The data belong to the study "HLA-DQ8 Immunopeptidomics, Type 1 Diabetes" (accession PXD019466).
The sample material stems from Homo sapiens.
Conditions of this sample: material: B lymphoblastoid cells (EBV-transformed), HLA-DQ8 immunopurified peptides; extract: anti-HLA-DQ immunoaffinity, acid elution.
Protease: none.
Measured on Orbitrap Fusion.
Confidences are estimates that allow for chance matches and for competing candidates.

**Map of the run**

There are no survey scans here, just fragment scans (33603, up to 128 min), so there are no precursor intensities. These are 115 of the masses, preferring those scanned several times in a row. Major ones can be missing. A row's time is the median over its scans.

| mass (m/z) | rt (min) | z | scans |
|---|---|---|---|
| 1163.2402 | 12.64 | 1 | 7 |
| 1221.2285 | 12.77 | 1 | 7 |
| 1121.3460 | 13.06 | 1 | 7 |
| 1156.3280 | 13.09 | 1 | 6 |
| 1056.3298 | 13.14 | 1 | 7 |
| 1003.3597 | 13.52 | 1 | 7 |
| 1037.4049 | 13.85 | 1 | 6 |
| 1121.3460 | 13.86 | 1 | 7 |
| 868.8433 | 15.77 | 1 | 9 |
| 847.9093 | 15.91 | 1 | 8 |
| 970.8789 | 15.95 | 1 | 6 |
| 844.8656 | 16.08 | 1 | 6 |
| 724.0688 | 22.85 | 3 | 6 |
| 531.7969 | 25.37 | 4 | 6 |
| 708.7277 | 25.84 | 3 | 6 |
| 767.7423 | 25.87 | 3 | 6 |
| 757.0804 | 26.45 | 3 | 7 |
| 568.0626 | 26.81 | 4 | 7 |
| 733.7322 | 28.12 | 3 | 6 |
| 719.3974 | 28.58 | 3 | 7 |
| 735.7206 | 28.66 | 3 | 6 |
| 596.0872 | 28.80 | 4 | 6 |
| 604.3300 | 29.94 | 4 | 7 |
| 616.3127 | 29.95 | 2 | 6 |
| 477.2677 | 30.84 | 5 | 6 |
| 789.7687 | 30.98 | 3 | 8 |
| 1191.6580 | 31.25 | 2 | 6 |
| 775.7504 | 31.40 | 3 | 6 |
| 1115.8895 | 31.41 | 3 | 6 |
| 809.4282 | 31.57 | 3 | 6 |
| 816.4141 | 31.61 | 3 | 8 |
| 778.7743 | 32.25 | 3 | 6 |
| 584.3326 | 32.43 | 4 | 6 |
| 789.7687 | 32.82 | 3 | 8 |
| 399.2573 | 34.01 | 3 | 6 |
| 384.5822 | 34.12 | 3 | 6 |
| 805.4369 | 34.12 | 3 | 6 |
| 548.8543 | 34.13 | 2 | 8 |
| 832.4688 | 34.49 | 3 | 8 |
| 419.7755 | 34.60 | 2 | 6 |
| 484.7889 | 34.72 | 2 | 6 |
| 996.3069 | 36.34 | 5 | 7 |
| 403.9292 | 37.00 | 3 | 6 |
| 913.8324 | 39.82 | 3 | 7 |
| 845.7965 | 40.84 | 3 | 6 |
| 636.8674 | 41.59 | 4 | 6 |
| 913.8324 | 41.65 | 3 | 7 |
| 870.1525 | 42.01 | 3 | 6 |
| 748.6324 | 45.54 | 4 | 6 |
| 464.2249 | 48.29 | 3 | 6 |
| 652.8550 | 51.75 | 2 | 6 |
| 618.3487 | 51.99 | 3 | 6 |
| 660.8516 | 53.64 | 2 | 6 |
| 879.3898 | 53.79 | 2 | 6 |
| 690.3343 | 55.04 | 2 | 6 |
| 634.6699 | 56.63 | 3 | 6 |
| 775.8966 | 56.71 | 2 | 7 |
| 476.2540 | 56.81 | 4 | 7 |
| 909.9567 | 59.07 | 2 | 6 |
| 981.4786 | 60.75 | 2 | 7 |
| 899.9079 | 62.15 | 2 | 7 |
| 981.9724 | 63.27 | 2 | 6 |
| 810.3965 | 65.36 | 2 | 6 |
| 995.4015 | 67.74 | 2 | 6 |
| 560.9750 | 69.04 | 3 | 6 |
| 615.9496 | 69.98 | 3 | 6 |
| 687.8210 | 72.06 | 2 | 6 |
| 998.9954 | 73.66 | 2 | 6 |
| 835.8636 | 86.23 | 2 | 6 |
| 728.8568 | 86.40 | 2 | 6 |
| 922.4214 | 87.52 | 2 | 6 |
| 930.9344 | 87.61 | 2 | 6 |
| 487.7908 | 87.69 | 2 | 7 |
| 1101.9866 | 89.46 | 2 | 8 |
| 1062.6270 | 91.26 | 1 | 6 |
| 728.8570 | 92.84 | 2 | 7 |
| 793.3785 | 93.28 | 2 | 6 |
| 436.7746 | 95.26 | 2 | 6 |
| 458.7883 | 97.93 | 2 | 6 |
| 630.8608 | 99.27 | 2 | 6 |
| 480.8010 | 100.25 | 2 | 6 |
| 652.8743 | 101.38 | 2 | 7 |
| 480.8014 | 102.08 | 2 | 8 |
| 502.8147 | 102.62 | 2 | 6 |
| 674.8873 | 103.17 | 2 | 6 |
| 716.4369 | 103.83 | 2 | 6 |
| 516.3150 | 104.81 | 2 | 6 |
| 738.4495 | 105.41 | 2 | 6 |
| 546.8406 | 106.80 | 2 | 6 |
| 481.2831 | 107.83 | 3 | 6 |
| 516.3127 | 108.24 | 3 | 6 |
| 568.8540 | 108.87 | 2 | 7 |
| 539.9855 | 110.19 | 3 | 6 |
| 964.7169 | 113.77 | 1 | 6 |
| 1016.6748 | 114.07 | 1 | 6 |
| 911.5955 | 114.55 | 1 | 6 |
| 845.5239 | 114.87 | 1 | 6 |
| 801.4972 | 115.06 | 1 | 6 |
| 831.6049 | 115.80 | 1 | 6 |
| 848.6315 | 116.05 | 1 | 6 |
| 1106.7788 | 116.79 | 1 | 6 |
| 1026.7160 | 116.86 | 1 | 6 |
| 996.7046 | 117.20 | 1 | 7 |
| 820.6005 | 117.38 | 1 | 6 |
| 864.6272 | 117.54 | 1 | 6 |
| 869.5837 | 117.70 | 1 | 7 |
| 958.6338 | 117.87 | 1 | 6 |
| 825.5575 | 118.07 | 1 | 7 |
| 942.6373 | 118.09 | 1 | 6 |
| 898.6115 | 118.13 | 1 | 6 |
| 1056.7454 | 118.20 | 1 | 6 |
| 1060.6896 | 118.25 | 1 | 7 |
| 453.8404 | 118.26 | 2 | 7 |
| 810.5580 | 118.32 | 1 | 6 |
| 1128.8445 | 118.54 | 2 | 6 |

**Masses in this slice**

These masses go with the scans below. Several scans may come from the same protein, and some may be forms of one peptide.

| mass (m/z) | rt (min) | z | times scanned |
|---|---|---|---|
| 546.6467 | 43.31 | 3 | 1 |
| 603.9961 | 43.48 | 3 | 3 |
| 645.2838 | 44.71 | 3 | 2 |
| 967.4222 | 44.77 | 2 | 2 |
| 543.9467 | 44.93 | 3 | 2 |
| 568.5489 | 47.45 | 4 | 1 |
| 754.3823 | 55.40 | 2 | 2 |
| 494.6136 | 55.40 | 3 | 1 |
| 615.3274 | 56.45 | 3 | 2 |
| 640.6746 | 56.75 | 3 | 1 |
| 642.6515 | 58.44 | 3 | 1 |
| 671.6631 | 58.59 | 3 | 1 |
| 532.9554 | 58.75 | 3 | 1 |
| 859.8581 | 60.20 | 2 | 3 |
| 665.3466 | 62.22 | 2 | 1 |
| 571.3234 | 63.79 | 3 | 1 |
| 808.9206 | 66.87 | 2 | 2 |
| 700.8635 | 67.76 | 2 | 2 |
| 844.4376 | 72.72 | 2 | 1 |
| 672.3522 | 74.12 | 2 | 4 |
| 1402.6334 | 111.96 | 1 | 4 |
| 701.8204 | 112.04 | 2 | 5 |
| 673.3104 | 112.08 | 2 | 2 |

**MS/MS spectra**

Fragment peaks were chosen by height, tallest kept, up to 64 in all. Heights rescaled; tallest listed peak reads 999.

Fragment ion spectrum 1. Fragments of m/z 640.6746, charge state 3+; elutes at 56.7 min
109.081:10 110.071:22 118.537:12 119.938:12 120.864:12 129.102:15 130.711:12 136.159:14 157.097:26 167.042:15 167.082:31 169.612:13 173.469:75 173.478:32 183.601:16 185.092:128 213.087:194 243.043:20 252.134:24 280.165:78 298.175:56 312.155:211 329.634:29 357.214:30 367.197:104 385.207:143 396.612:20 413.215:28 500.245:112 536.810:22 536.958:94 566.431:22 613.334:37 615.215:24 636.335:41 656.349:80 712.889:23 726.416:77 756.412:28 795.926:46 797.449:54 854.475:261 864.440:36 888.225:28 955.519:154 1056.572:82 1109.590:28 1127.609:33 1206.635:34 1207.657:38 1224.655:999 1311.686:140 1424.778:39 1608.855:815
Potential peptides: {"DPVPSLSPATTGALISHEK": "99%"}
Matched peaks:
109.081 10 ?
110.071 22 imm. H
118.537 12 ?
119.938 12 ?
120.864 12 ?
129.102 15 y1-H2O+
130.711 12 ?
136.159 14 ?
157.097 26 ?
167.042 15 ?
167.082 31 ?
169.612 13 ?
173.469 75 ?
173.478 32 ?
183.601 16 ?
185.092 128 a2+
213.087 194 b2+
243.043 20 ?
252.134 24 ?
280.165 78 int PSL-H2O
298.175 56 int PSL
312.155 211 b3+
329.634 29 ?
357.214 30 ?
367.197 104 ?
385.207 143 int PSLS
396.612 20 ?
413.215 28 y3+
500.245 112 y4+
536.810 22 ?
536.958 94 y16+++
566.431 22 ?
613.334 37 y5+
615.215 24 ?
636.335 41 ?
656.349 80 y13++
712.889 23 y14++
726.416 77 y6+
756.412 28 y15++
795.926 46 y16-H2O++
797.449 54 y7+
854.475 261 y8+
864.440 36 b9+
888.225 28 ?
955.519 154 y9+
1056.572 82 y10+
1109.590 28 y11-H2O+
1127.609 33 y11+
1206.635 34 y12-H2O+
1207.657 38 ?
1224.655 999 y12+
1311.686 140 y13+
1424.778 39 y14+
1608.855 815 y16+

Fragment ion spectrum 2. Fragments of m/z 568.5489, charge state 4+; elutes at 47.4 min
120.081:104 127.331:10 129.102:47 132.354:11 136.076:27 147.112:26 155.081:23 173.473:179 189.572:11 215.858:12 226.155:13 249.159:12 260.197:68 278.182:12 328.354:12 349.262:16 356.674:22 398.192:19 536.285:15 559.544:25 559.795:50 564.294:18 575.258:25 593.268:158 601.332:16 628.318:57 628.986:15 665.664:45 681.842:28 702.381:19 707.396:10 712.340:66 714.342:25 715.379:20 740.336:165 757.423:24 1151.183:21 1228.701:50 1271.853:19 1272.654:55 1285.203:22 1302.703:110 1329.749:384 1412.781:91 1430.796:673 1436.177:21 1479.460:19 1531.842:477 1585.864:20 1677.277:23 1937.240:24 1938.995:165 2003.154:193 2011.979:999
Potential peptides: {"ERGYSFTTTAEREIVRDIK": "90%"}
Matched peaks:
120.081 104 imm. F
127.331 10 ?
129.102 47 y1-H2O+
132.354 11 ?
136.076 27 imm. Y
147.112 26 y1+
155.081 23 ?
173.473 179 ?
189.572 11 ?
215.858 12 ?
226.155 13 ?
249.159 12 ?
260.197 68 y2+
278.182 12 ?
328.354 12 ?
349.262 16 ?
356.674 22 ?
398.192 19 ?
536.285 15 y18++++
559.544 25 ?
559.795 50 ?
564.294 18 precursor-NH3++++
575.258 25 b5-H2O+
593.268 158 b5+
601.332 16 ?
628.318 57 ?
628.986 15 ?
665.664 45 ?
681.842 28 ?
702.381 19 ?
707.396 10 ?
712.340 66 a6+
714.342 25 ?
715.379 20 ?
740.336 165 b6+
757.423 24 y13-H2O++
1151.183 21 ?
1228.701 50 y10+
1271.853 19 ?
1272.654 55 ?
1285.203 22 ?
1302.703 110 ?
1329.749 384 y11+
1412.781 91 y12-H2O+
1430.796 673 y12+
1436.177 21 ?
1479.460 19 ?
1531.842 477 y13+
1585.864 20 ?
1677.277 23 ?
1937.240 24 ?
1938.995 165 ?
2003.154 193 ?
2011.979 999 b17+

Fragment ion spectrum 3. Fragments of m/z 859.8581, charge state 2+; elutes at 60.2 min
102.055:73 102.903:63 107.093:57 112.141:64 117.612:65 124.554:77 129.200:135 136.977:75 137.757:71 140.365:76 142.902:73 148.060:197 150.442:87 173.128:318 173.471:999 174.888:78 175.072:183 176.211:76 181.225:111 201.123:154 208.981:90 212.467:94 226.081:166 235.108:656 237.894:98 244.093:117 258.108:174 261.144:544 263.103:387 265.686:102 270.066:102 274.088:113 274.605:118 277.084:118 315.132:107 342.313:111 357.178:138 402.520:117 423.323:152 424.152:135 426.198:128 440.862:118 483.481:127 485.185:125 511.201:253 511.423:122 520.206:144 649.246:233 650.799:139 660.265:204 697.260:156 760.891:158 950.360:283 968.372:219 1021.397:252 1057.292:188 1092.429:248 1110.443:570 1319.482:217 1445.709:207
Potential peptides: {"DFEQEM[+15.9949]ATAASSSSLE": "90%"}
Matched peaks:
102.055 73 imm. E
102.903 63 ?
107.093 57 ?
112.141 64 ?
117.612 65 ?
124.554 77 ?
129.200 135 ?
136.977 75 ?
137.757 71 ?
140.365 76 ?
142.902 73 ?
148.060 197 y1+
150.442 87 ?
173.128 318 ?
173.471 999 ?
174.888 78 ?
175.072 183 ?
176.211 76 ?
181.225 111 ?
201.123 154 ?
208.981 90 ?
212.467 94 ?
226.081 166 ?
235.108 656 a2+
237.894 98 ?
244.093 117 ?
258.108 174 ?
261.144 544 y2+
263.103 387 b2+
265.686 102 ?
270.066 102 ?
274.088 113 ?
274.605 118 ?
277.084 118 ?
315.132 107 ?
342.313 111 ?
357.178 138 ?
402.520 117 ?
423.323 152 ?
424.152 135 ?
426.198 128 ?
440.862 118 ?
483.481 127 ?
485.185 125 ?
511.201 253 ?
511.423 122 ?
520.206 144 b4+
649.246 233 b5+
650.799 139 ?
660.265 204 ?
697.260 156 ?
760.891 158 ?
950.360 283 b8-H2O+
968.372 219 b8+
1021.397 252 b9-H2O+
1057.292 188 ?
1092.429 248 b10-H2O+
1110.443 570 b10+
1319.482 217 ?
1445.709 207 ?

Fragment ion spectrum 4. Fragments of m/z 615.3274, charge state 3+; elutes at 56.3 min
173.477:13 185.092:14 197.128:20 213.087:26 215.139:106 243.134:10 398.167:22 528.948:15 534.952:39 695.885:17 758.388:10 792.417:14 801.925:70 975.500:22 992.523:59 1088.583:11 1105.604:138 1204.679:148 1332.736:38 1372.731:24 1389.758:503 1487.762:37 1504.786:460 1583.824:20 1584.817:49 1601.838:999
Potential peptides: {"ELPDGQVITIGNERFR": "90%"}
Matched peaks:
173.477 13 ?
185.092 14 int PD-CO
197.128 20 ?
213.087 26 int PD
215.139 106 a2+
243.134 10 b2+
398.167 22 int PDGQ
528.948 15 ?
534.952 39 ?
695.885 17 ?
758.388 10 ?
792.417 14 y14-H2O++
801.925 70 ?
975.500 22 y8-NH3+
992.523 59 y8+
1088.583 11 y9-NH3+
1105.604 138 y9+
1204.679 148 y10+
1332.736 38 y11+
1372.731 24 y12-NH3+
1389.758 503 y12+
1487.762 37 y13-NH3+
1504.786 460 y13+
1583.824 20 y14-H2O+
1584.817 49 y14-NH3+
1601.838 999 y14+

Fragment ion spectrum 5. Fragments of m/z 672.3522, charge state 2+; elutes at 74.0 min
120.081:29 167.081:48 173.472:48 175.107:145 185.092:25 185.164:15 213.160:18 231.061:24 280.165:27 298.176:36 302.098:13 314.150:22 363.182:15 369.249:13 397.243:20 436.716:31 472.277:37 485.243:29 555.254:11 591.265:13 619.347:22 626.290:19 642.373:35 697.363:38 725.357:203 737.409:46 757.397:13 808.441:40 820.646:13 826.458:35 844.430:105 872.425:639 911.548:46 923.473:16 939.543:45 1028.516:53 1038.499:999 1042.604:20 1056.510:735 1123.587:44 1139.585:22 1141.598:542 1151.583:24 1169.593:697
Potential peptides: {"DDAPRAVFPSIVG": "99%"}
Matched peaks:
120.081 29 imm. F
167.081 48 int PS-H2O
173.472 48 ?
175.107 145 y2+
185.092 25 int PS
185.164 15 int IV-CO
213.160 18 int IV
231.061 24 b2+
280.165 27 int PSI-H2O
298.176 36 int PSI
302.098 13 b3+
314.150 22 ?
363.182 15 b7++
369.249 13 ?
397.243 20 int PSIV
436.716 31 b8++
472.277 37 y5+
485.243 29 b9++
555.254 11 b5+
591.265 13 ?
619.347 22 y6+
626.290 19 b6+
642.373 35 ?
697.363 38 a7+
725.357 203 b7+
737.409 46 ?
757.397 13 ?
808.441 40 ?
820.646 13 ?
826.458 35 ?
844.430 105 a8+
872.425 639 b8+
911.548 46 ?
923.473 16 ?
939.543 45 ?
1028.516 53 a10+
1038.499 999 b10-H2O+
1042.604 20 y10+
1056.510 735 b10+
1123.587 44 ?
1139.585 22 ?
1141.598 542 a11+
1151.583 24 b11-H2O+
1169.593 697 b11+

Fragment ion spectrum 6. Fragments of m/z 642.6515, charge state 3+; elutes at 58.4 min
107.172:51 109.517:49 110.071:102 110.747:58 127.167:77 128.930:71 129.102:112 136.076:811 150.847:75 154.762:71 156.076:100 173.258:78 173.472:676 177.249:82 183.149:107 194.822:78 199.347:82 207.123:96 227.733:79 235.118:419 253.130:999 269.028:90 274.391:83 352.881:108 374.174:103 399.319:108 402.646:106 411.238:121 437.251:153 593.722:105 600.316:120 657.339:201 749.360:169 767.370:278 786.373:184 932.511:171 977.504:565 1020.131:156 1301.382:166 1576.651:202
Potential peptides: {"GDGVTHTVPIYEGYALPH": "90%"}
Matched peaks:
107.172 51 ?
109.517 49 ?
110.071 102 imm. H
110.747 58 ?
127.167 77 ?
128.930 71 ?
129.102 112 ?
136.076 811 imm. Y
150.847 75 ?
154.762 71 ?
156.076 100 y1+
173.258 78 ?
173.472 676 ?
177.249 82 ?
183.149 107 ?
194.822 78 ?
199.347 82 ?
207.123 96 ?
227.733 79 ?
235.118 419 y2-H2O+
253.130 999 y2+
269.028 90 ?
274.391 83 ?
352.881 108 ?
374.174 103 ?
399.319 108 ?
402.646 106 ?
411.238 121 ?
437.251 153 y4+
593.722 105 ?
600.316 120 y5+
657.339 201 y6+
749.360 169 b8-H2O+
767.370 278 b8+
786.373 184 y7+
932.511 171 ?
977.504 565 b10+
1020.131 156 ?
1301.382 166 ?
1576.651 202 ?

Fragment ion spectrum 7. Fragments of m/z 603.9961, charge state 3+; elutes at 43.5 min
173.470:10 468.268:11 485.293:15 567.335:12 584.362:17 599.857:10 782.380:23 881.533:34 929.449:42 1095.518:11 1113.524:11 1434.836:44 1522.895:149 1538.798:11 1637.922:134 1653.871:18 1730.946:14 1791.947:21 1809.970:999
Potential peptides: {"GDDAPRAVFPSIVGRPR": "99%"}
Matched peaks:
173.470 10 ?
468.268 11 y4-NH3+
485.293 15 y4+
567.335 12 y5-NH3+
584.362 17 y5+
599.857 10 y11++
782.380 23 b8+
881.533 34 y8+
929.449 42 b9+
1095.518 11 b11-H2O+
1113.524 11 b11+
1434.836 44 y13-NH3+
1522.895 149 y14+
1538.798 11 b15+
1637.922 134 y15+
1653.871 18 ?
1730.946 14 ?
1791.947 21 ?
1809.970 999 precursor+

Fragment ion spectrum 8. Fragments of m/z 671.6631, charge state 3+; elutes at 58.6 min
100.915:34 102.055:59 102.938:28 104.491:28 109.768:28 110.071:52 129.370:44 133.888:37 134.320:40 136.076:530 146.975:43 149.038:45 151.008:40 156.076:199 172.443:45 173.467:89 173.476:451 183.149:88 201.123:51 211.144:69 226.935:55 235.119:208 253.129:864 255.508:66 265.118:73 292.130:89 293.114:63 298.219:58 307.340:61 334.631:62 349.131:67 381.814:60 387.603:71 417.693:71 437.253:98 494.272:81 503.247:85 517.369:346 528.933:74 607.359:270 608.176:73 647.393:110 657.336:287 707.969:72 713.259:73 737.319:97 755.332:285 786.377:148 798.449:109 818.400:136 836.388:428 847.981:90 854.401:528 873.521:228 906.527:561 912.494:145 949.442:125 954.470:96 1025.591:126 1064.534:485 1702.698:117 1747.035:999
Relative to scan 6, this peptide measures about 87.03 Da heavier. The peaks in common include scan 6's y1+, y2+, y4+, y6+ and y7+. Moved by the same mass: that scan's b8+ to 854.401 (b9+ here), b10+ to 1064.534 (b11+ here).
Potential peptides: {"SGDGVTHTVPIYEGYALPH": "90%"}
Matched peaks:
100.915 34 ?
102.055 59 imm. E
102.938 28 ?
104.491 28 ?
109.768 28 ?
110.071 52 imm. H
129.370 44 ?
133.888 37 ?
134.320 40 ?
136.076 530 imm. Y
146.975 43 ?
149.038 45 ?
151.008 40 ?
156.076 199 y1+
172.443 45 ?
173.467 89 ?
173.476 451 ?
183.149 88 int PI-CO
201.123 51 int VT
211.144 69 int PI
226.935 55 ?
235.119 208 y2-H2O+
253.129 864 y2+
255.508 66 ?
265.118 73 int YE-CO
292.130 89 int GYA
293.114 63 int YE
298.219 58 ?
307.340 61 ?
334.631 62 ?
349.131 67 ?
381.814 60 ?
387.603 71 ?
417.693 71 ?
437.253 98 y4+
494.272 81 ?
503.247 85 int PIYE
517.369 346 ?
528.933 74 ?
607.359 270 ?
608.176 73 ?
647.393 110 ?
657.336 287 y6+
707.969 72 ?
713.259 73 ?
737.319 97 b8-H2O+
755.332 285 b8+
786.377 148 y7+
798.449 109 ?
818.400 136 ?
836.388 428 b9-H2O+
847.981 90 ?
854.401 528 b9+
873.521 228 ?
906.527 561 ?
912.494 145 ?
949.442 125 y8+
954.470 96 y18-H2O++
1025.591 126 ?
1064.534 485 b11+
1702.698 117 ?
1747.035 999 ?

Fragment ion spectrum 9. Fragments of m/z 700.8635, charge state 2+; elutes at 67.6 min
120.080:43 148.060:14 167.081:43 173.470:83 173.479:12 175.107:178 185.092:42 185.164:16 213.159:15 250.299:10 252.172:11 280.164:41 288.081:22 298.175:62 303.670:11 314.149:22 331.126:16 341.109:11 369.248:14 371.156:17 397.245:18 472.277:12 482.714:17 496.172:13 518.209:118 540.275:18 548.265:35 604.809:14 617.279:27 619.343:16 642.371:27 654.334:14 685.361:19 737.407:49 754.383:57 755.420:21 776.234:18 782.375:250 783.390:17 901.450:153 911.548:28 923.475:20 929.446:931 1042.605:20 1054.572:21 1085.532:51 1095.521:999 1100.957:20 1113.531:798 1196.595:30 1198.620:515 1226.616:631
Relative to scan 5, the neutral mass is about 57.02 Da heavier. Shared peaks include that scan's y2+, y5+, y6+ and y10+. Shifted by that mass: that scan's b2+ to 288.081 (b3+ here), b7+ to 782.375 (b8+ here), b8+ to 929.446 (b9+ here), b10+ to 1113.531 (b11+ here), b11+ to 1226.616 (b12+ here).
Potential peptides: {"GDDAPRAVFPSIVG": "90%"}
Matched peaks:
120.080 43 imm. F
148.060 14 ?
167.081 43 int PS-H2O
173.470 83 ?
173.479 12 ?
175.107 178 y2+
185.092 42 int PS
185.164 16 int IV-CO
213.159 15 int IV
250.299 10 ?
252.172 11 ?
280.164 41 int PSI-H2O
288.081 22 b3+
298.175 62 int PSI
303.670 11 ?
314.149 22 ?
331.126 16 ?
341.109 11 b4-H2O+
369.248 14 ?
371.156 17 ?
397.245 18 int PSIV
472.277 12 y5+
482.714 17 ?
496.172 13 ?
518.209 118 ?
540.275 18 ?
548.265 35 b11-H2O++
604.809 14 b12-H2O++
617.279 27 ?
619.343 16 y6+
642.371 27 ?
654.334 14 b13-H2O++
685.361 19 ?
737.407 49 ?
754.383 57 a8+
755.420 21 ?
776.234 18 ?
782.375 250 b8+
783.390 17 ?
901.450 153 a9+
911.548 28 ?
923.475 20 ?
929.446 931 b9+
1042.605 20 y10+
1054.572 21 ?
1085.532 51 a11+
1095.521 999 b11-H2O+
1100.957 20 ?
1113.531 798 b11+
1196.595 30 ?
1198.620 515 a12+
1226.616 631 b12+

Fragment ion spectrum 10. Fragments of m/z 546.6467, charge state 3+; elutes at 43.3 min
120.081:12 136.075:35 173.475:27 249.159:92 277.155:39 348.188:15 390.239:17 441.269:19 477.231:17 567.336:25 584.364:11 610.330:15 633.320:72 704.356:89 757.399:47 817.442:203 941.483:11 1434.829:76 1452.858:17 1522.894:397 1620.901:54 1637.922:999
Relative to scan 7, this peptide measures about 172.05 Da lighter. Shared peaks include scan 7's y5+ and y14+. Moved by the same mass: that scan's b8+ to 610.330 (b6+ here), b9+ to 757.399 (b7+ here), b11+ to 941.483 (b9+ here).
Potential peptides: {"DAPRAVFPSIVGRPR": "90%"}
Matched peaks:
120.081 12 imm. F
136.075 35 ?
173.475 27 ?
249.159 92 ?
277.155 39 ?
348.188 15 ?
390.239 17 ?
441.269 19 y8++
477.231 17 ?
567.336 25 y5-NH3+
584.364 11 y5+
610.330 15 b6+
633.320 72 ?
704.356 89 ?
757.399 47 b7+
817.442 203 ?
941.483 11 b9+
1434.829 76 y13-NH3+
1452.858 17 ?
1522.894 397 y14+
1620.901 54 ?
1637.922 999 precursor+

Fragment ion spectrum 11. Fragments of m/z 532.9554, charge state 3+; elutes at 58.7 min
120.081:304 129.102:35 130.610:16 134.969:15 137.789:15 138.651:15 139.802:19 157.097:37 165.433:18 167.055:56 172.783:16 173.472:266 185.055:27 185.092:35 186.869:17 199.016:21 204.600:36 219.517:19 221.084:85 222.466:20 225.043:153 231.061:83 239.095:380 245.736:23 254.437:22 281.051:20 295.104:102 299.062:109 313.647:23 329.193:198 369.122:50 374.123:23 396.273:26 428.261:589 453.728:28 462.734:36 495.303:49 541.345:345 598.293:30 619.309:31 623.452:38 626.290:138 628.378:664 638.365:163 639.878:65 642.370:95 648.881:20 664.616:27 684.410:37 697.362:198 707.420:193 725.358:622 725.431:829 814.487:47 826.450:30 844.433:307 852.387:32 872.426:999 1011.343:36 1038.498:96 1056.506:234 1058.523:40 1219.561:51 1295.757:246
Against scan 5, this peptide measures about 253.15 Da heavier. The peaks in common include scan 5's b2+, b6+, b7+, b8+ and b10+. Shifted by that mass: scan 5's y2+ to 428.261 (y4+ here), y5+ to 725.431 (y7+ here), y10+ to 1295.757 (y12+ here).
Potential peptides: {"DDAPRAVFPSIVGRP": "99%"}
Matched peaks:
120.081 304 imm. F
129.102 35 int VG-CO
130.610 16 ?
134.969 15 ?
137.789 15 ?
138.651 15 ?
139.802 19 ?
157.097 37 int VG
165.433 18 ?
167.055 56 ?
172.783 16 ?
173.472 266 ?
185.055 27 ?
185.092 35 int PS
186.869 17 ?
199.016 21 ?
204.600 36 ?
219.517 19 ?
221.084 85 ?
222.466 20 ?
225.043 153 ?
231.061 83 b2+
239.095 380 ?
245.736 23 ?
254.437 22 ?
281.051 20 ?
295.104 102 ?
299.062 109 ?
313.647 23 b6++
329.193 198 y3+
369.122 50 ?
374.123 23 ?
396.273 26 ?
428.261 589 y4+
453.728 28 ?
462.734 36 ?
495.303 49 ?
541.345 345 y5+
598.293 30 a6+
619.309 31 ?
623.452 38 ?
626.290 138 b6+
628.378 664 y6+
638.365 163 ?
639.878 65 ?
642.370 95 ?
648.881 20 ?
664.616 27 ?
684.410 37 ?
697.362 198 a7+
707.420 193 y7-H2O+
725.358 622 b7+
725.431 829 y7+
814.487 47 ?
826.450 30 ?
844.433 307 a8+
852.387 32 ?
872.426 999 b8+
1011.343 36 ?
1038.498 96 b10-H2O+
1056.506 234 b10+
1058.523 40 ?
1219.561 51 ?
1295.757 246 y12+

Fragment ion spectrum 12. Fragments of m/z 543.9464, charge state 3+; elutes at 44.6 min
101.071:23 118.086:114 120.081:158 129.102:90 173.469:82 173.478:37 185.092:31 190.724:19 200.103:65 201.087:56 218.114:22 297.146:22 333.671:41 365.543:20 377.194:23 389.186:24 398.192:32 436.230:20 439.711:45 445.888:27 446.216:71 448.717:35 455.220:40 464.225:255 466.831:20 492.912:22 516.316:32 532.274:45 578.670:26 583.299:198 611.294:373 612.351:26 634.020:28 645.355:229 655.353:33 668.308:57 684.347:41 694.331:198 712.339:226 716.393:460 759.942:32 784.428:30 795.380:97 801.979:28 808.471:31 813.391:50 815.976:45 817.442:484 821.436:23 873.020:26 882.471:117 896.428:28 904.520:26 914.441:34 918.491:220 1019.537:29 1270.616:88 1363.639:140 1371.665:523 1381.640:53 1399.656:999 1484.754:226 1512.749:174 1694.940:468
Potential peptides: {"RGYSFTTTAEREIV": "99%"}
Matched peaks:
101.071 23 ?
118.086 114 y1+
120.081 158 imm. F
129.102 90 ?
173.469 82 ?
173.478 37 ?
185.092 31 ?
190.724 19 ?
200.103 65 ?
201.087 56 int AE
218.114 22 ?
297.146 22 b5-H2O++
333.671 41 ?
365.543 20 ?
377.194 23 b3+
389.186 24 ?
398.192 32 b7-H2O++
436.230 20 a4+
439.711 45 ?
445.888 27 ?
446.216 71 b4-H2O+
448.717 35 b8-H2O++
455.220 40 ?
464.225 255 b4+
466.831 20 ?
492.912 22 ?
516.316 32 y4+
532.274 45 ?
578.670 26 ?
583.299 198 a5+
611.294 373 b5+
612.351 26 ?
634.020 28 ?
645.355 229 y5+
655.353 33 ?
668.308 57 ?
684.347 41 a6+
694.331 198 b6-H2O+
712.339 226 b6+
716.393 460 y6+
759.942 32 ?
784.428 30 ?
795.380 97 b7-H2O+
801.979 28 ?
808.471 31 ?
813.391 50 b7+
815.976 45 ?
817.442 484 y7+
821.436 23 ?
873.020 26 ?
882.471 117 ?
896.428 28 b8-H2O+
904.520 26 ?
914.441 34 b8+
918.491 220 y8+
1019.537 29 y9+
1270.616 88 b11+
1363.639 140 ?
1371.665 523 a12+
1381.640 53 b12-H2O+
1399.656 999 b12+
1484.754 226 a13+
1512.749 174 b13+
1694.940 468 ?

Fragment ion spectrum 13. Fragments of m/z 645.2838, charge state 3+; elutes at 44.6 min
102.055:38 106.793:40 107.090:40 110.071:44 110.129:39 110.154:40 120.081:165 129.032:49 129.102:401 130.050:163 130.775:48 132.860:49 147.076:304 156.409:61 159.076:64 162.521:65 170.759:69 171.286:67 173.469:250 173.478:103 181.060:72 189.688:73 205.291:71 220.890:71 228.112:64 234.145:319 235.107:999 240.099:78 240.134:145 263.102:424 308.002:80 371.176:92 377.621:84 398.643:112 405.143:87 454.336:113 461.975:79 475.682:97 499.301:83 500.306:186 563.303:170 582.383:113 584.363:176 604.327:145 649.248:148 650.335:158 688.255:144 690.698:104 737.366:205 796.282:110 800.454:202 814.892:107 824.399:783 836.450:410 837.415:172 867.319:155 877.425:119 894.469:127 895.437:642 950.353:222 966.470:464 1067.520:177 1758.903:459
Potential peptides: {"DFEQEM[+15.9949]ATAASSSSLEKS": "99%"}
Matched peaks:
102.055 38 imm. E
106.793 40 ?
107.090 40 ?
110.071 44 ?
110.129 39 ?
110.154 40 ?
120.081 165 imm. F
129.032 49 ?
129.102 401 ?
130.050 163 ?
130.775 48 ?
132.860 49 ?
147.076 304 ?
156.409 61 ?
159.076 64 int AS
162.521 65 ?
170.759 69 ?
171.286 67 ?
173.469 250 ?
173.478 103 ?
181.060 72 ?
189.688 73 ?
205.291 71 ?
220.890 71 ?
228.112 64 ?
234.145 319 y2+
235.107 999 a2+
240.099 78 ?
240.134 145 ?
263.102 424 b2+
308.002 80 ?
371.176 92 ?
377.621 84 ?
398.643 112 ?
405.143 87 int QEM[+15.9949]
454.336 113 ?
461.975 79 ?
475.682 97 ?
499.301 83 ?
500.306 186 ?
563.303 170 y5+
582.383 113 ?
584.363 176 ?
604.327 145 ?
649.248 148 b5+
650.335 158 y6+
688.255 144 ?
690.698 104 ?
737.366 205 y7+
796.282 110 b6+
800.454 202 ?
814.892 107 ?
824.399 783 y8+
836.450 410 ?
837.415 172 ?
867.319 155 b7+
877.425 119 y9-H2O+
894.469 127 ?
895.437 642 y9+
950.353 222 b8-H2O+
966.470 464 y10+
1067.520 177 y11+
1758.903 459 ?

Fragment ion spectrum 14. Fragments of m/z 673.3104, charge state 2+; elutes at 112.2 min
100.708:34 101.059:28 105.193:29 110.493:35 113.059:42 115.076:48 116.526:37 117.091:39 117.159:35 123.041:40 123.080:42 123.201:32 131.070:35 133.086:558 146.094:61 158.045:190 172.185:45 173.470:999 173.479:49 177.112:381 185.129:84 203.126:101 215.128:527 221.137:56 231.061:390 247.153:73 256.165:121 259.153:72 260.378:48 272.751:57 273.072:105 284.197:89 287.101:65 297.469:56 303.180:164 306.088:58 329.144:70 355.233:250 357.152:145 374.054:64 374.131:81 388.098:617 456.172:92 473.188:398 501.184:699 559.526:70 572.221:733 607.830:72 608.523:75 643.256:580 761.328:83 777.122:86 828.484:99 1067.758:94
Potential peptides: {"[+42.0106]-DDDIAALVVDNGS": "99%"}
Matched peaks:
100.708 34 ?
101.059 28 ?
105.193 29 ?
110.493 35 ?
113.059 42 ?
115.076 48 ?
116.526 37 ?
117.091 39 ?
117.159 35 ?
123.041 40 ?
123.080 42 ?
123.201 32 ?
131.070 35 ?
133.086 558 ?
146.094 61 ?
158.045 190 b1+
172.185 45 ?
173.470 999 ?
173.479 49 ?
177.112 381 ?
185.129 84 ?
203.126 101 ?
215.128 527 ?
221.137 56 ?
231.061 390 ?
247.153 73 ?
256.165 121 int IAA
259.153 72 ?
260.378 48 ?
272.751 57 ?
273.072 105 b2+
284.197 89 int ALV
287.101 65 int DNG
297.469 56 ?
303.180 164 ?
306.088 58 ?
329.144 70 int VDN
355.233 250 int AALV
357.152 145 ?
374.054 64 ?
374.131 81 y4-H2O+
388.098 617 b3+
456.172 92 ?
473.188 398 a4+
501.184 699 b4+
559.526 70 ?
572.221 733 b5+
607.830 72 ?
608.523 75 ?
643.256 580 b6+
761.328 83 ?
777.122 86 ?
828.484 99 ?
1067.758 94 ?

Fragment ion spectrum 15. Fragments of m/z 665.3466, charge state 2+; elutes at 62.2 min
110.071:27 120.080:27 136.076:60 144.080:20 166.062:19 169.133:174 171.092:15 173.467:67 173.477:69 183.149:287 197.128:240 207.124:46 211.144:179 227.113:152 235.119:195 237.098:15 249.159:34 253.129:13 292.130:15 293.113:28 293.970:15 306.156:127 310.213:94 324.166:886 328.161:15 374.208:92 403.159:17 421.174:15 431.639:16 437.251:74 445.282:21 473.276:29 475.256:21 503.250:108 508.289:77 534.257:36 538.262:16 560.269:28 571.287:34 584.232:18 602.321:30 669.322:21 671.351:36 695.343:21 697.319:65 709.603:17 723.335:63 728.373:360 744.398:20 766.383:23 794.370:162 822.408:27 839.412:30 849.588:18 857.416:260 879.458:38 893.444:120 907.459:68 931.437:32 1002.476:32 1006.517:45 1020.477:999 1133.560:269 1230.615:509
Potential peptides: {"VPIYEGYALPHA": "99%"}
Matched peaks:
110.071 27 imm. H
120.080 27 ?
136.076 60 imm. Y
144.080 20 ?
166.062 19 ?
169.133 174 a2+
171.092 15 ?
173.467 67 ?
173.477 69 ?
183.149 287 int PI-CO
197.128 240 b2+
207.124 46 int PH-CO
211.144 179 int PI
227.113 152 y2+
235.119 195 int PH
237.098 15 ?
249.159 34 ?
253.129 13 ?
292.130 15 int GYA
293.113 28 int YE
293.970 15 ?
306.156 127 y3-H2O+
310.213 94 b3+
324.166 886 y3+
328.161 15 ?
374.208 92 int PIY
403.159 17 ?
421.174 15 int EGYA
431.639 16 ?
437.251 74 y4+
445.282 21 a4+
473.276 29 b4+
475.256 21 ?
503.250 108 int PIYE
508.289 77 y5+
534.257 36 ?
538.262 16 ?
560.269 28 int PIYEG
571.287 34 ?
584.232 18 ?
602.321 30 b5+
669.322 21 ?
671.351 36 y6+
695.343 21 ?
697.319 65 ?
709.603 17 ?
723.335 63 int PIYEGY
728.373 360 y7+
744.398 20 ?
766.383 23 ?
794.370 162 ?
822.408 27 b7+
839.412 30 y8-H2O+
849.588 18 ?
857.416 260 y8+
879.458 38 ?
893.444 120 b8+
907.459 68 ?
931.437 32 ?
1002.476 32 y9-H2O+
1006.517 45 b9+
1020.477 999 y9+
1133.560 269 y10+
1230.615 509 y11+

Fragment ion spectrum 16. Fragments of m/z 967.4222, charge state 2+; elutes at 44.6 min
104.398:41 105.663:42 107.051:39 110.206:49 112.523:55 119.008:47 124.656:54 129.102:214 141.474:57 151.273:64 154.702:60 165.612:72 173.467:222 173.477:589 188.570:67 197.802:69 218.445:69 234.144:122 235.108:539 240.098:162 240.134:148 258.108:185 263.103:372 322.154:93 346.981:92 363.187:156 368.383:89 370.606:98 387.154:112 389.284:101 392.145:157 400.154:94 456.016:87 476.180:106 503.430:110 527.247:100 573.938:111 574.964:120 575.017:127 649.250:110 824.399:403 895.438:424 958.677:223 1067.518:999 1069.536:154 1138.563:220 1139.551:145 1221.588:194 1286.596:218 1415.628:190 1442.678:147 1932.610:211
Same neutral mass as scan 13, at another charge and at about the same time. Shared peaks include that scan's b2+, b5+, y2+, y8+, y9+ and y11+.
Potential peptides: {"DFEQEM[+15.9949]ATAASSSSLEKS": "99%"}
Matched peaks:
104.398 41 ?
105.663 42 ?
107.051 39 ?
110.206 49 ?
112.523 55 ?
119.008 47 ?
124.656 54 ?
129.102 214 ?
141.474 57 ?
151.273 64 ?
154.702 60 ?
165.612 72 ?
173.467 222 ?
173.477 589 ?
188.570 67 ?
197.802 69 ?
218.445 69 ?
234.144 122 y2+
235.108 539 a2+
240.098 162 int EQ-H2O
240.134 148 ?
258.108 185 int EQ
263.103 372 b2+
322.154 93 ?
346.981 92 ?
363.187 156 y3+
368.383 89 ?
370.606 98 ?
387.154 112 int EQE
389.284 101 ?
392.145 157 b3+
400.154 94 ?
456.016 87 ?
476.180 106 int QEM[+15.9949]A
503.430 110 ?
527.247 100 ?
573.938 111 ?
574.964 120 ?
575.017 127 ?
649.250 110 b5+
824.399 403 y8+
895.438 424 y9+
958.677 223 ?
1067.518 999 y11+
1069.536 154 ?
1138.563 220 y12+
1139.551 145 ?
1221.588 194 y13-CH4SO+
1286.596 218 ?
1415.628 190 ?
1442.678 147 ?
1932.610 211 ?

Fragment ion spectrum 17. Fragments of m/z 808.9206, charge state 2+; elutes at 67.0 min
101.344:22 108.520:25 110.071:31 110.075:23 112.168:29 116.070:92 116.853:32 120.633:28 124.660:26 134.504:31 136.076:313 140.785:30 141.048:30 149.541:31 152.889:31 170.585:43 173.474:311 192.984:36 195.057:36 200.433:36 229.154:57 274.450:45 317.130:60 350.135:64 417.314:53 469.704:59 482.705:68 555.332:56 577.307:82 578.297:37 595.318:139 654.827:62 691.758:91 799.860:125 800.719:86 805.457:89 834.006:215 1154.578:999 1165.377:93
Potential peptides: {"GVTHTVPIYEGYALP": "90%"}
Matched peaks:
101.344 22 ?
108.520 25 ?
110.071 31 imm. H
110.075 23 ?
112.168 29 ?
116.070 92 y1+
116.853 32 ?
120.633 28 ?
124.660 26 ?
134.504 31 ?
136.076 313 imm. Y
140.785 30 ?
141.048 30 ?
149.541 31 ?
152.889 31 ?
170.585 43 ?
173.474 311 ?
192.984 36 ?
195.057 36 ?
200.433 36 ?
229.154 57 y2+
274.450 45 ?
317.130 60 ?
350.135 64 int YEG
417.314 53 ?
469.704 59 ?
482.705 68 ?
555.332 56 ?
577.307 82 b6-H2O+
578.297 37 ?
595.318 139 b6+
654.827 62 ?
691.758 91 ?
799.860 125 ?
800.719 86 ?
805.457 89 b8+
834.006 215 ?
1154.578 999 b11+
1165.377 93 ?

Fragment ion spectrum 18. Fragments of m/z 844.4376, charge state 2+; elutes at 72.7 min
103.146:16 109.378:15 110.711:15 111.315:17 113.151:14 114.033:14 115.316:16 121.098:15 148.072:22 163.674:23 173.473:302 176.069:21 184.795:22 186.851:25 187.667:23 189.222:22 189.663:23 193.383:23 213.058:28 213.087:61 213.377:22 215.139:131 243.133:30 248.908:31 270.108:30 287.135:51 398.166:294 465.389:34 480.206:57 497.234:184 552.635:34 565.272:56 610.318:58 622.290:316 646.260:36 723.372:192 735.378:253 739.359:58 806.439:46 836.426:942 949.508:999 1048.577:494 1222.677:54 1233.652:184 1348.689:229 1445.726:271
Relative to scan 4, the neutral mass is about 156.10 Da lighter. Shared peaks include scan 4's b2+. Moved by the same mass: scan 4's y8+ to 836.426 (y7+ here), y9+ to 949.508 (y8+ here), y10+ to 1048.577 (y9+ here), y12+ to 1233.652 (y11+ here), y13+ to 1348.689 (y12+ here).
Potential peptides: {"ELPDGQVITIGNERF": "99%"}
Matched peaks:
103.146 16 ?
109.378 15 ?
110.711 15 ?
111.315 17 ?
113.151 14 ?
114.033 14 ?
115.316 16 ?
121.098 15 ?
148.072 22 ?
163.674 23 ?
173.473 302 ?
176.069 21 ?
184.795 22 ?
186.851 25 ?
187.667 23 ?
189.222 22 ?
189.663 23 ?
193.383 23 ?
213.058 28 ?
213.087 61 int PD
213.377 22 ?
215.139 131 a2+
243.133 30 b2+
248.908 31 ?
270.108 30 int PDG
287.135 51 ?
398.166 294 int PDGQ
465.389 34 ?
480.206 57 ?
497.234 184 int PDGQV
552.635 34 ?
565.272 56 y4+
610.318 58 int PDGQVI
622.290 316 y5+
646.260 36 ?
723.372 192 y13++
735.378 253 y6+
739.359 58 b7+
806.439 46 ?
836.426 942 y7+
949.508 999 y8+
1048.577 494 y9+
1222.677 54 ?
1233.652 184 y11+
1348.689 229 y12+
1445.726 271 y13+

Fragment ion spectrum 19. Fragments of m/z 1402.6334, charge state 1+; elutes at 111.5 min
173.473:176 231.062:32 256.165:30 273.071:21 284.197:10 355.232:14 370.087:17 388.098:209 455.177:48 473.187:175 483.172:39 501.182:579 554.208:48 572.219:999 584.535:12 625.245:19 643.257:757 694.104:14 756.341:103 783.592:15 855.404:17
Relative to scan 14, this peptide measures about 57.02 Da heavier. The peaks in common include scan 14's b2+, b3+, b4+, b5+ and b6+.
Potential peptides: {"[+42.0106]-DDDIAALVVDNGSG": "99%"}
Matched peaks:
173.473 176 ?
231.062 32 int DD
256.165 30 int IAA
273.071 21 b2+
284.197 10 int ALV
355.232 14 int AALV
370.087 17 ?
388.098 209 b3+
455.177 48 ?
473.187 175 a4+
483.172 39 ?
501.182 579 b4+
554.208 48 ?
572.219 999 b5+
584.535 12 ?
625.245 19 ?
643.257 757 b6+
694.104 14 ?
756.341 103 b7+
783.592 15 ?
855.404 17 b8+

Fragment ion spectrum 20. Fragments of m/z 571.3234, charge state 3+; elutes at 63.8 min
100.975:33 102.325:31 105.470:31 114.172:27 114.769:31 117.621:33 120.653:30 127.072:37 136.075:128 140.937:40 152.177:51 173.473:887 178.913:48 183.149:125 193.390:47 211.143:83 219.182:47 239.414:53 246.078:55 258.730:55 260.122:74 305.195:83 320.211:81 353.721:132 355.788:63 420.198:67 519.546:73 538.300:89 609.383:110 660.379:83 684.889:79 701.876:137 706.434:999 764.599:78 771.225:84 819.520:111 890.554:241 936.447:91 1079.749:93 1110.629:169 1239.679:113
Against scan 15, this peptide measures about 382.27 Da heavier. Moved by the same mass: that scan's y2+ to 609.383 (y5+ here), y3+ to 706.434 (y6+ here), y4+ to 819.520 (y7+ here), y5+ to 890.554 (y8+ here), y7+ to 1110.629 (y10+ here).
Potential peptides: {"VPIYEGYALPHAILR": "99%"}
Matched peaks:
100.975 33 ?
102.325 31 ?
105.470 31 ?
114.172 27 ?
114.769 31 ?
117.621 33 ?
120.653 30 ?
127.072 37 ?
136.075 128 imm. Y
140.937 40 ?
152.177 51 ?
173.473 887 ?
178.913 48 ?
183.149 125 int PI-CO
193.390 47 ?
211.143 83 int PI
219.182 47 ?
239.414 53 ?
246.078 55 ?
258.730 55 ?
260.122 74 ?
305.195 83 y5++
320.211 81 ?
353.721 132 y6++
355.788 63 ?
420.198 67 ?
519.546 73 ?
538.300 89 y14+++
609.383 110 y5+
660.379 83 ?
684.889 79 ?
701.876 137 y12++
706.434 999 y6+
764.599 78 ?
771.225 84 ?
819.520 111 y7+
890.554 241 y8+
936.447 91 ?
1079.749 93 ?
1110.629 169 y10+
1239.679 113 y11+

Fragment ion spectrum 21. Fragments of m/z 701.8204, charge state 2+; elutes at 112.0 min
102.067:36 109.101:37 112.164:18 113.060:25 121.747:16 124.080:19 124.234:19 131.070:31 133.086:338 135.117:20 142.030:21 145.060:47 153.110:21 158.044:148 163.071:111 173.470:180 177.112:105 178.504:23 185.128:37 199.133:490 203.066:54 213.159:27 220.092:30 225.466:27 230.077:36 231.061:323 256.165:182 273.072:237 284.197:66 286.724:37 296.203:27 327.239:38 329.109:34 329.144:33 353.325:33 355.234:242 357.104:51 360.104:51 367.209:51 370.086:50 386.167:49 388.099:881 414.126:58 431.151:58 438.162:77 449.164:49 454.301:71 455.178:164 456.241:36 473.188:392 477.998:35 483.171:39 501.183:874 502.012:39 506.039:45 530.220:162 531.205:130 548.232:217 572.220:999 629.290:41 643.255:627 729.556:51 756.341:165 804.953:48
Same neutral mass as scan 19, at another charge. The peaks in common include scan 19's b2+, b3+, b4+, b5+, b6+ and b7+.
Potential peptides: {"[+42.0106]-DDDIAALVVDNGSG": "99%"}
Matched peaks:
102.067 36 ?
109.101 37 ?
112.164 18 ?
113.060 25 ?
121.747 16 ?
124.080 19 ?
124.234 19 ?
131.070 31 ?
133.086 338 ?
135.117 20 ?
142.030 21 ?
145.060 47 y2-H2O+
153.110 21 ?
158.044 148 b1+
163.071 111 y2+
173.470 180 ?
177.112 105 ?
178.504 23 ?
185.128 37 int IA
199.133 490 ?
203.066 54 int DD-CO
213.159 27 int LV
220.092 30 y3+
225.466 27 ?
230.077 36 int DN
231.061 323 int DD
256.165 182 int IAA
273.072 237 b2+
284.197 66 int ALV
286.724 37 ?
296.203 27 ?
327.239 38 ?
329.109 34 ?
329.144 33 int VDN
353.325 33 ?
355.234 242 int AALV
357.104 51 ?
360.104 51 a3+
367.209 51 ?
370.086 50 b3-H2O+
386.167 49 int VDNG
388.099 881 b3+
414.126 58 ?
431.151 58 y5-H2O+
438.162 77 ?
449.164 49 y5+
454.301 71 ?
455.178 164 ?
456.241 36 ?
473.188 392 a4+
477.998 35 ?
483.171 39 b4-H2O+
501.183 874 b4+
502.012 39 ?
506.039 45 ?
530.220 162 y6-H2O+
531.205 130 y6-NH3+
548.232 217 y6+
572.220 999 b5+
629.290 41 y7-H2O+
643.255 627 b6+
729.556 51 ?
756.341 165 b7+
804.953 48 ?

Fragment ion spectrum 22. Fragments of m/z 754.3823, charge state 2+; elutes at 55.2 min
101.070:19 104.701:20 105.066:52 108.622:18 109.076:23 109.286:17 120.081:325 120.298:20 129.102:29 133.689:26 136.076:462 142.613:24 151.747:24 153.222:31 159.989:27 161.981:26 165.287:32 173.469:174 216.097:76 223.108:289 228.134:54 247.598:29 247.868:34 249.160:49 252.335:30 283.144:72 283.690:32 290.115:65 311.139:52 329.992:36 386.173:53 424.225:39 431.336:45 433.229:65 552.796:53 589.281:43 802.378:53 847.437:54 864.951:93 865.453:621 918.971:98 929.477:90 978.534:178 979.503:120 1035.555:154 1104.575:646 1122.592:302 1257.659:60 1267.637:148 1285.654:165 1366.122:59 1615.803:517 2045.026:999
Potential peptides: {"VQTIHGTQIGSYFG": "90%"}
Matched peaks:
101.070 19 imm. Q
104.701 20 ?
105.066 52 ?
108.622 18 ?
109.076 23 ?
109.286 17 ?
120.081 325 imm. F
120.298 20 ?
129.102 29 ?
133.689 26 ?
136.076 462 imm. Y
142.613 24 ?
151.747 24 ?
153.222 31 ?
159.989 27 ?
161.981 26 ?
165.287 32 ?
173.469 174 ?
216.097 76 ?
223.108 289 y2+
228.134 54 b2+
247.598 29 ?
247.868 34 ?
249.160 49 ?
252.335 30 ?
283.144 72 int YF-CO
283.690 32 ?
290.115 65 ?
311.139 52 int YF
329.992 36 ?
386.173 53 y3+
424.225 39 b8-H2O++
431.336 45 ?
433.229 65 b8++
552.796 53 b11-H2O++
589.281 43 ?
802.378 53 ?
847.437 54 b8-H2O+
864.951 93 ?
865.453 621 b8+
918.971 98 ?
929.477 90 ?
978.534 178 b9+
979.503 120 ?
1035.555 154 b10+
1104.575 646 b11-H2O+
1122.592 302 b11+
1257.659 60 a12+
1267.637 148 b12-H2O+
1285.654 165 b12+
1366.122 59 ?
1615.803 517 ?
2045.026 999 ?

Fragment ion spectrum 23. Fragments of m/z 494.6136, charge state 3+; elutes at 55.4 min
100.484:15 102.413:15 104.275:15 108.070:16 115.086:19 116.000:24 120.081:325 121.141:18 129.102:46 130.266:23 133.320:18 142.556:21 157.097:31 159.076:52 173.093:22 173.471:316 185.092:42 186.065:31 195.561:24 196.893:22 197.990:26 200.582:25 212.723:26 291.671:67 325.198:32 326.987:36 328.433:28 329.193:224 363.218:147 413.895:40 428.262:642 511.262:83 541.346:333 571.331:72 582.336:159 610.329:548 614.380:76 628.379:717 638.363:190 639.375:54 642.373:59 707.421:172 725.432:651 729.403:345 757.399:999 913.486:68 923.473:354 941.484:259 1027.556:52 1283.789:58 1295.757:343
Against scan 11, the neutral mass is about 115.03 Da lighter. The peaks in common include that scan's y3+, y4+, y5+, y6+, y7+ and y12+. Moved by the same mass: scan 11's b6+ to 511.262 (b5+ here), b7+ to 610.329 (b6+ here), b8+ to 757.399 (b7+ here), b10+ to 941.484 (b9+ here).
Potential peptides: {"DAPRAVFPSIVGRP": "99%"}
Matched peaks:
100.484 15 ?
102.413 15 ?
104.275 15 ?
108.070 16 ?
115.086 19 ?
116.000 24 ?
120.081 325 imm. F
121.141 18 ?
129.102 46 int VG-CO
130.266 23 ?
133.320 18 ?
142.556 21 ?
157.097 31 int VG
159.076 52 a2+
173.093 22 ?
173.471 316 ?
185.092 42 int PS
186.065 31 ?
195.561 24 ?
196.893 22 ?
197.990 26 ?
200.582 25 ?
212.723 26 ?
291.671 67 ?
325.198 32 int APR
326.987 36 ?
328.433 28 ?
329.193 224 y3+
363.218 147 y7++
413.895 40 ?
428.262 642 y4+
511.262 83 b5+
541.346 333 y5+
571.331 72 ?
582.336 159 a6+
610.329 548 b6+
614.380 76 ?
628.379 717 y6+
638.363 190 ?
639.375 54 y12-H2O++
642.373 59 ?
707.421 172 y7-H2O+
725.432 651 y7+
729.403 345 a7+
757.399 999 b7+
913.486 68 a9+
923.473 354 b9-H2O+
941.484 259 b9+
1027.556 52 ?
1283.789 58 ?
1295.757 343 y12+

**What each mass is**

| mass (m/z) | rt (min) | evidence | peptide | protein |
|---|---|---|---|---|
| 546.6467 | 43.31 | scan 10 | DAPRAVFPSIVGRPR | ACTB (or a close relative) |
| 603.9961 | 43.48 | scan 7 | GDDAPRAVFPSIVGRPR | ACTB (or a close relative) |
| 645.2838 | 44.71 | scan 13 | DFEQEM[+15.9949]ATAASSSSLEKS | ACTB (or a close relative) |
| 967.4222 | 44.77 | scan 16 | DFEQEM[+15.9949]ATAASSSSLEKS | ACTB (or a close relative) |
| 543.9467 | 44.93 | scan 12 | RGYSFTTTAEREIV | ACTB (or a close relative) |
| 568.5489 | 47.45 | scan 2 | ERGYSFTTTAEREIVRDIK | ACTB (or a close relative) |
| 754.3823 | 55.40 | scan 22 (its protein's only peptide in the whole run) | VQTIHGTQIGSYFG | ITGAL (rests on one peptide) |
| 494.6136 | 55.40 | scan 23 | DAPRAVFPSIVGRP | ACTB (or a close relative) |
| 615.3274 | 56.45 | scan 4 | ELPDGQVITIGNERFR | ACTB (or a close relative) |
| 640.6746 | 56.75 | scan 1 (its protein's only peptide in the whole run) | DPVPSLSPATTGALISHEK | HTT (rests on one peptide) |
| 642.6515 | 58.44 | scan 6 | GDGVTHTVPIYEGYALPH | ACTB (or a close relative) |
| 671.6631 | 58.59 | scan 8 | SGDGVTHTVPIYEGYALPH | ACTB (or a close relative) |
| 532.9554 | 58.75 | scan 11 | DDAPRAVFPSIVGRP | ACTB (or a close relative) |
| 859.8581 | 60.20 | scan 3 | DFEQEM[+15.9949]ATAASSSSLE | ACTB (or a close relative) |
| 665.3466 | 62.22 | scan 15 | VPIYEGYALPHA | ACTB (or a close relative) |
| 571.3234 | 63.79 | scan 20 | VPIYEGYALPHAILR | ACTB (or a close relative) |
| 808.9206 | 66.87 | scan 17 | GVTHTVPIYEGYALP | ACTB (or a close relative) |
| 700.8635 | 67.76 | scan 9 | GDDAPRAVFPSIVG | ACTB (or a close relative) |
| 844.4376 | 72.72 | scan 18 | ELPDGQVITIGNERF | ACTB (or a close relative) |
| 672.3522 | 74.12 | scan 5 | DDAPRAVFPSIVG | ACTB (or a close relative) |
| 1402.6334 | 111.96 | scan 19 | [+42.0106]-DDDIAALVVDNGSG | ACTB |
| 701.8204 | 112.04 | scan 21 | [+42.0106]-DDDIAALVVDNGSG | ACTB |
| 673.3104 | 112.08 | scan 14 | [+42.0106]-DDDIAALVVDNGS | ACTB |

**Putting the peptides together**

- Scans 2, 3, 4, 5, 6, 7, 8, 9, 10, 11, 12, 13, 14, 15, 16, 17, 18, 19, 20, 21 and 23: 19 peptides of Actin, cytoplasmic 1 (ACTB, P60709). These scans cover residues 2-15, 23-39, 155-177, 195-213, 222-239 and 241-256 of its 375 residues. 17 of the peptides could also come from a close relative.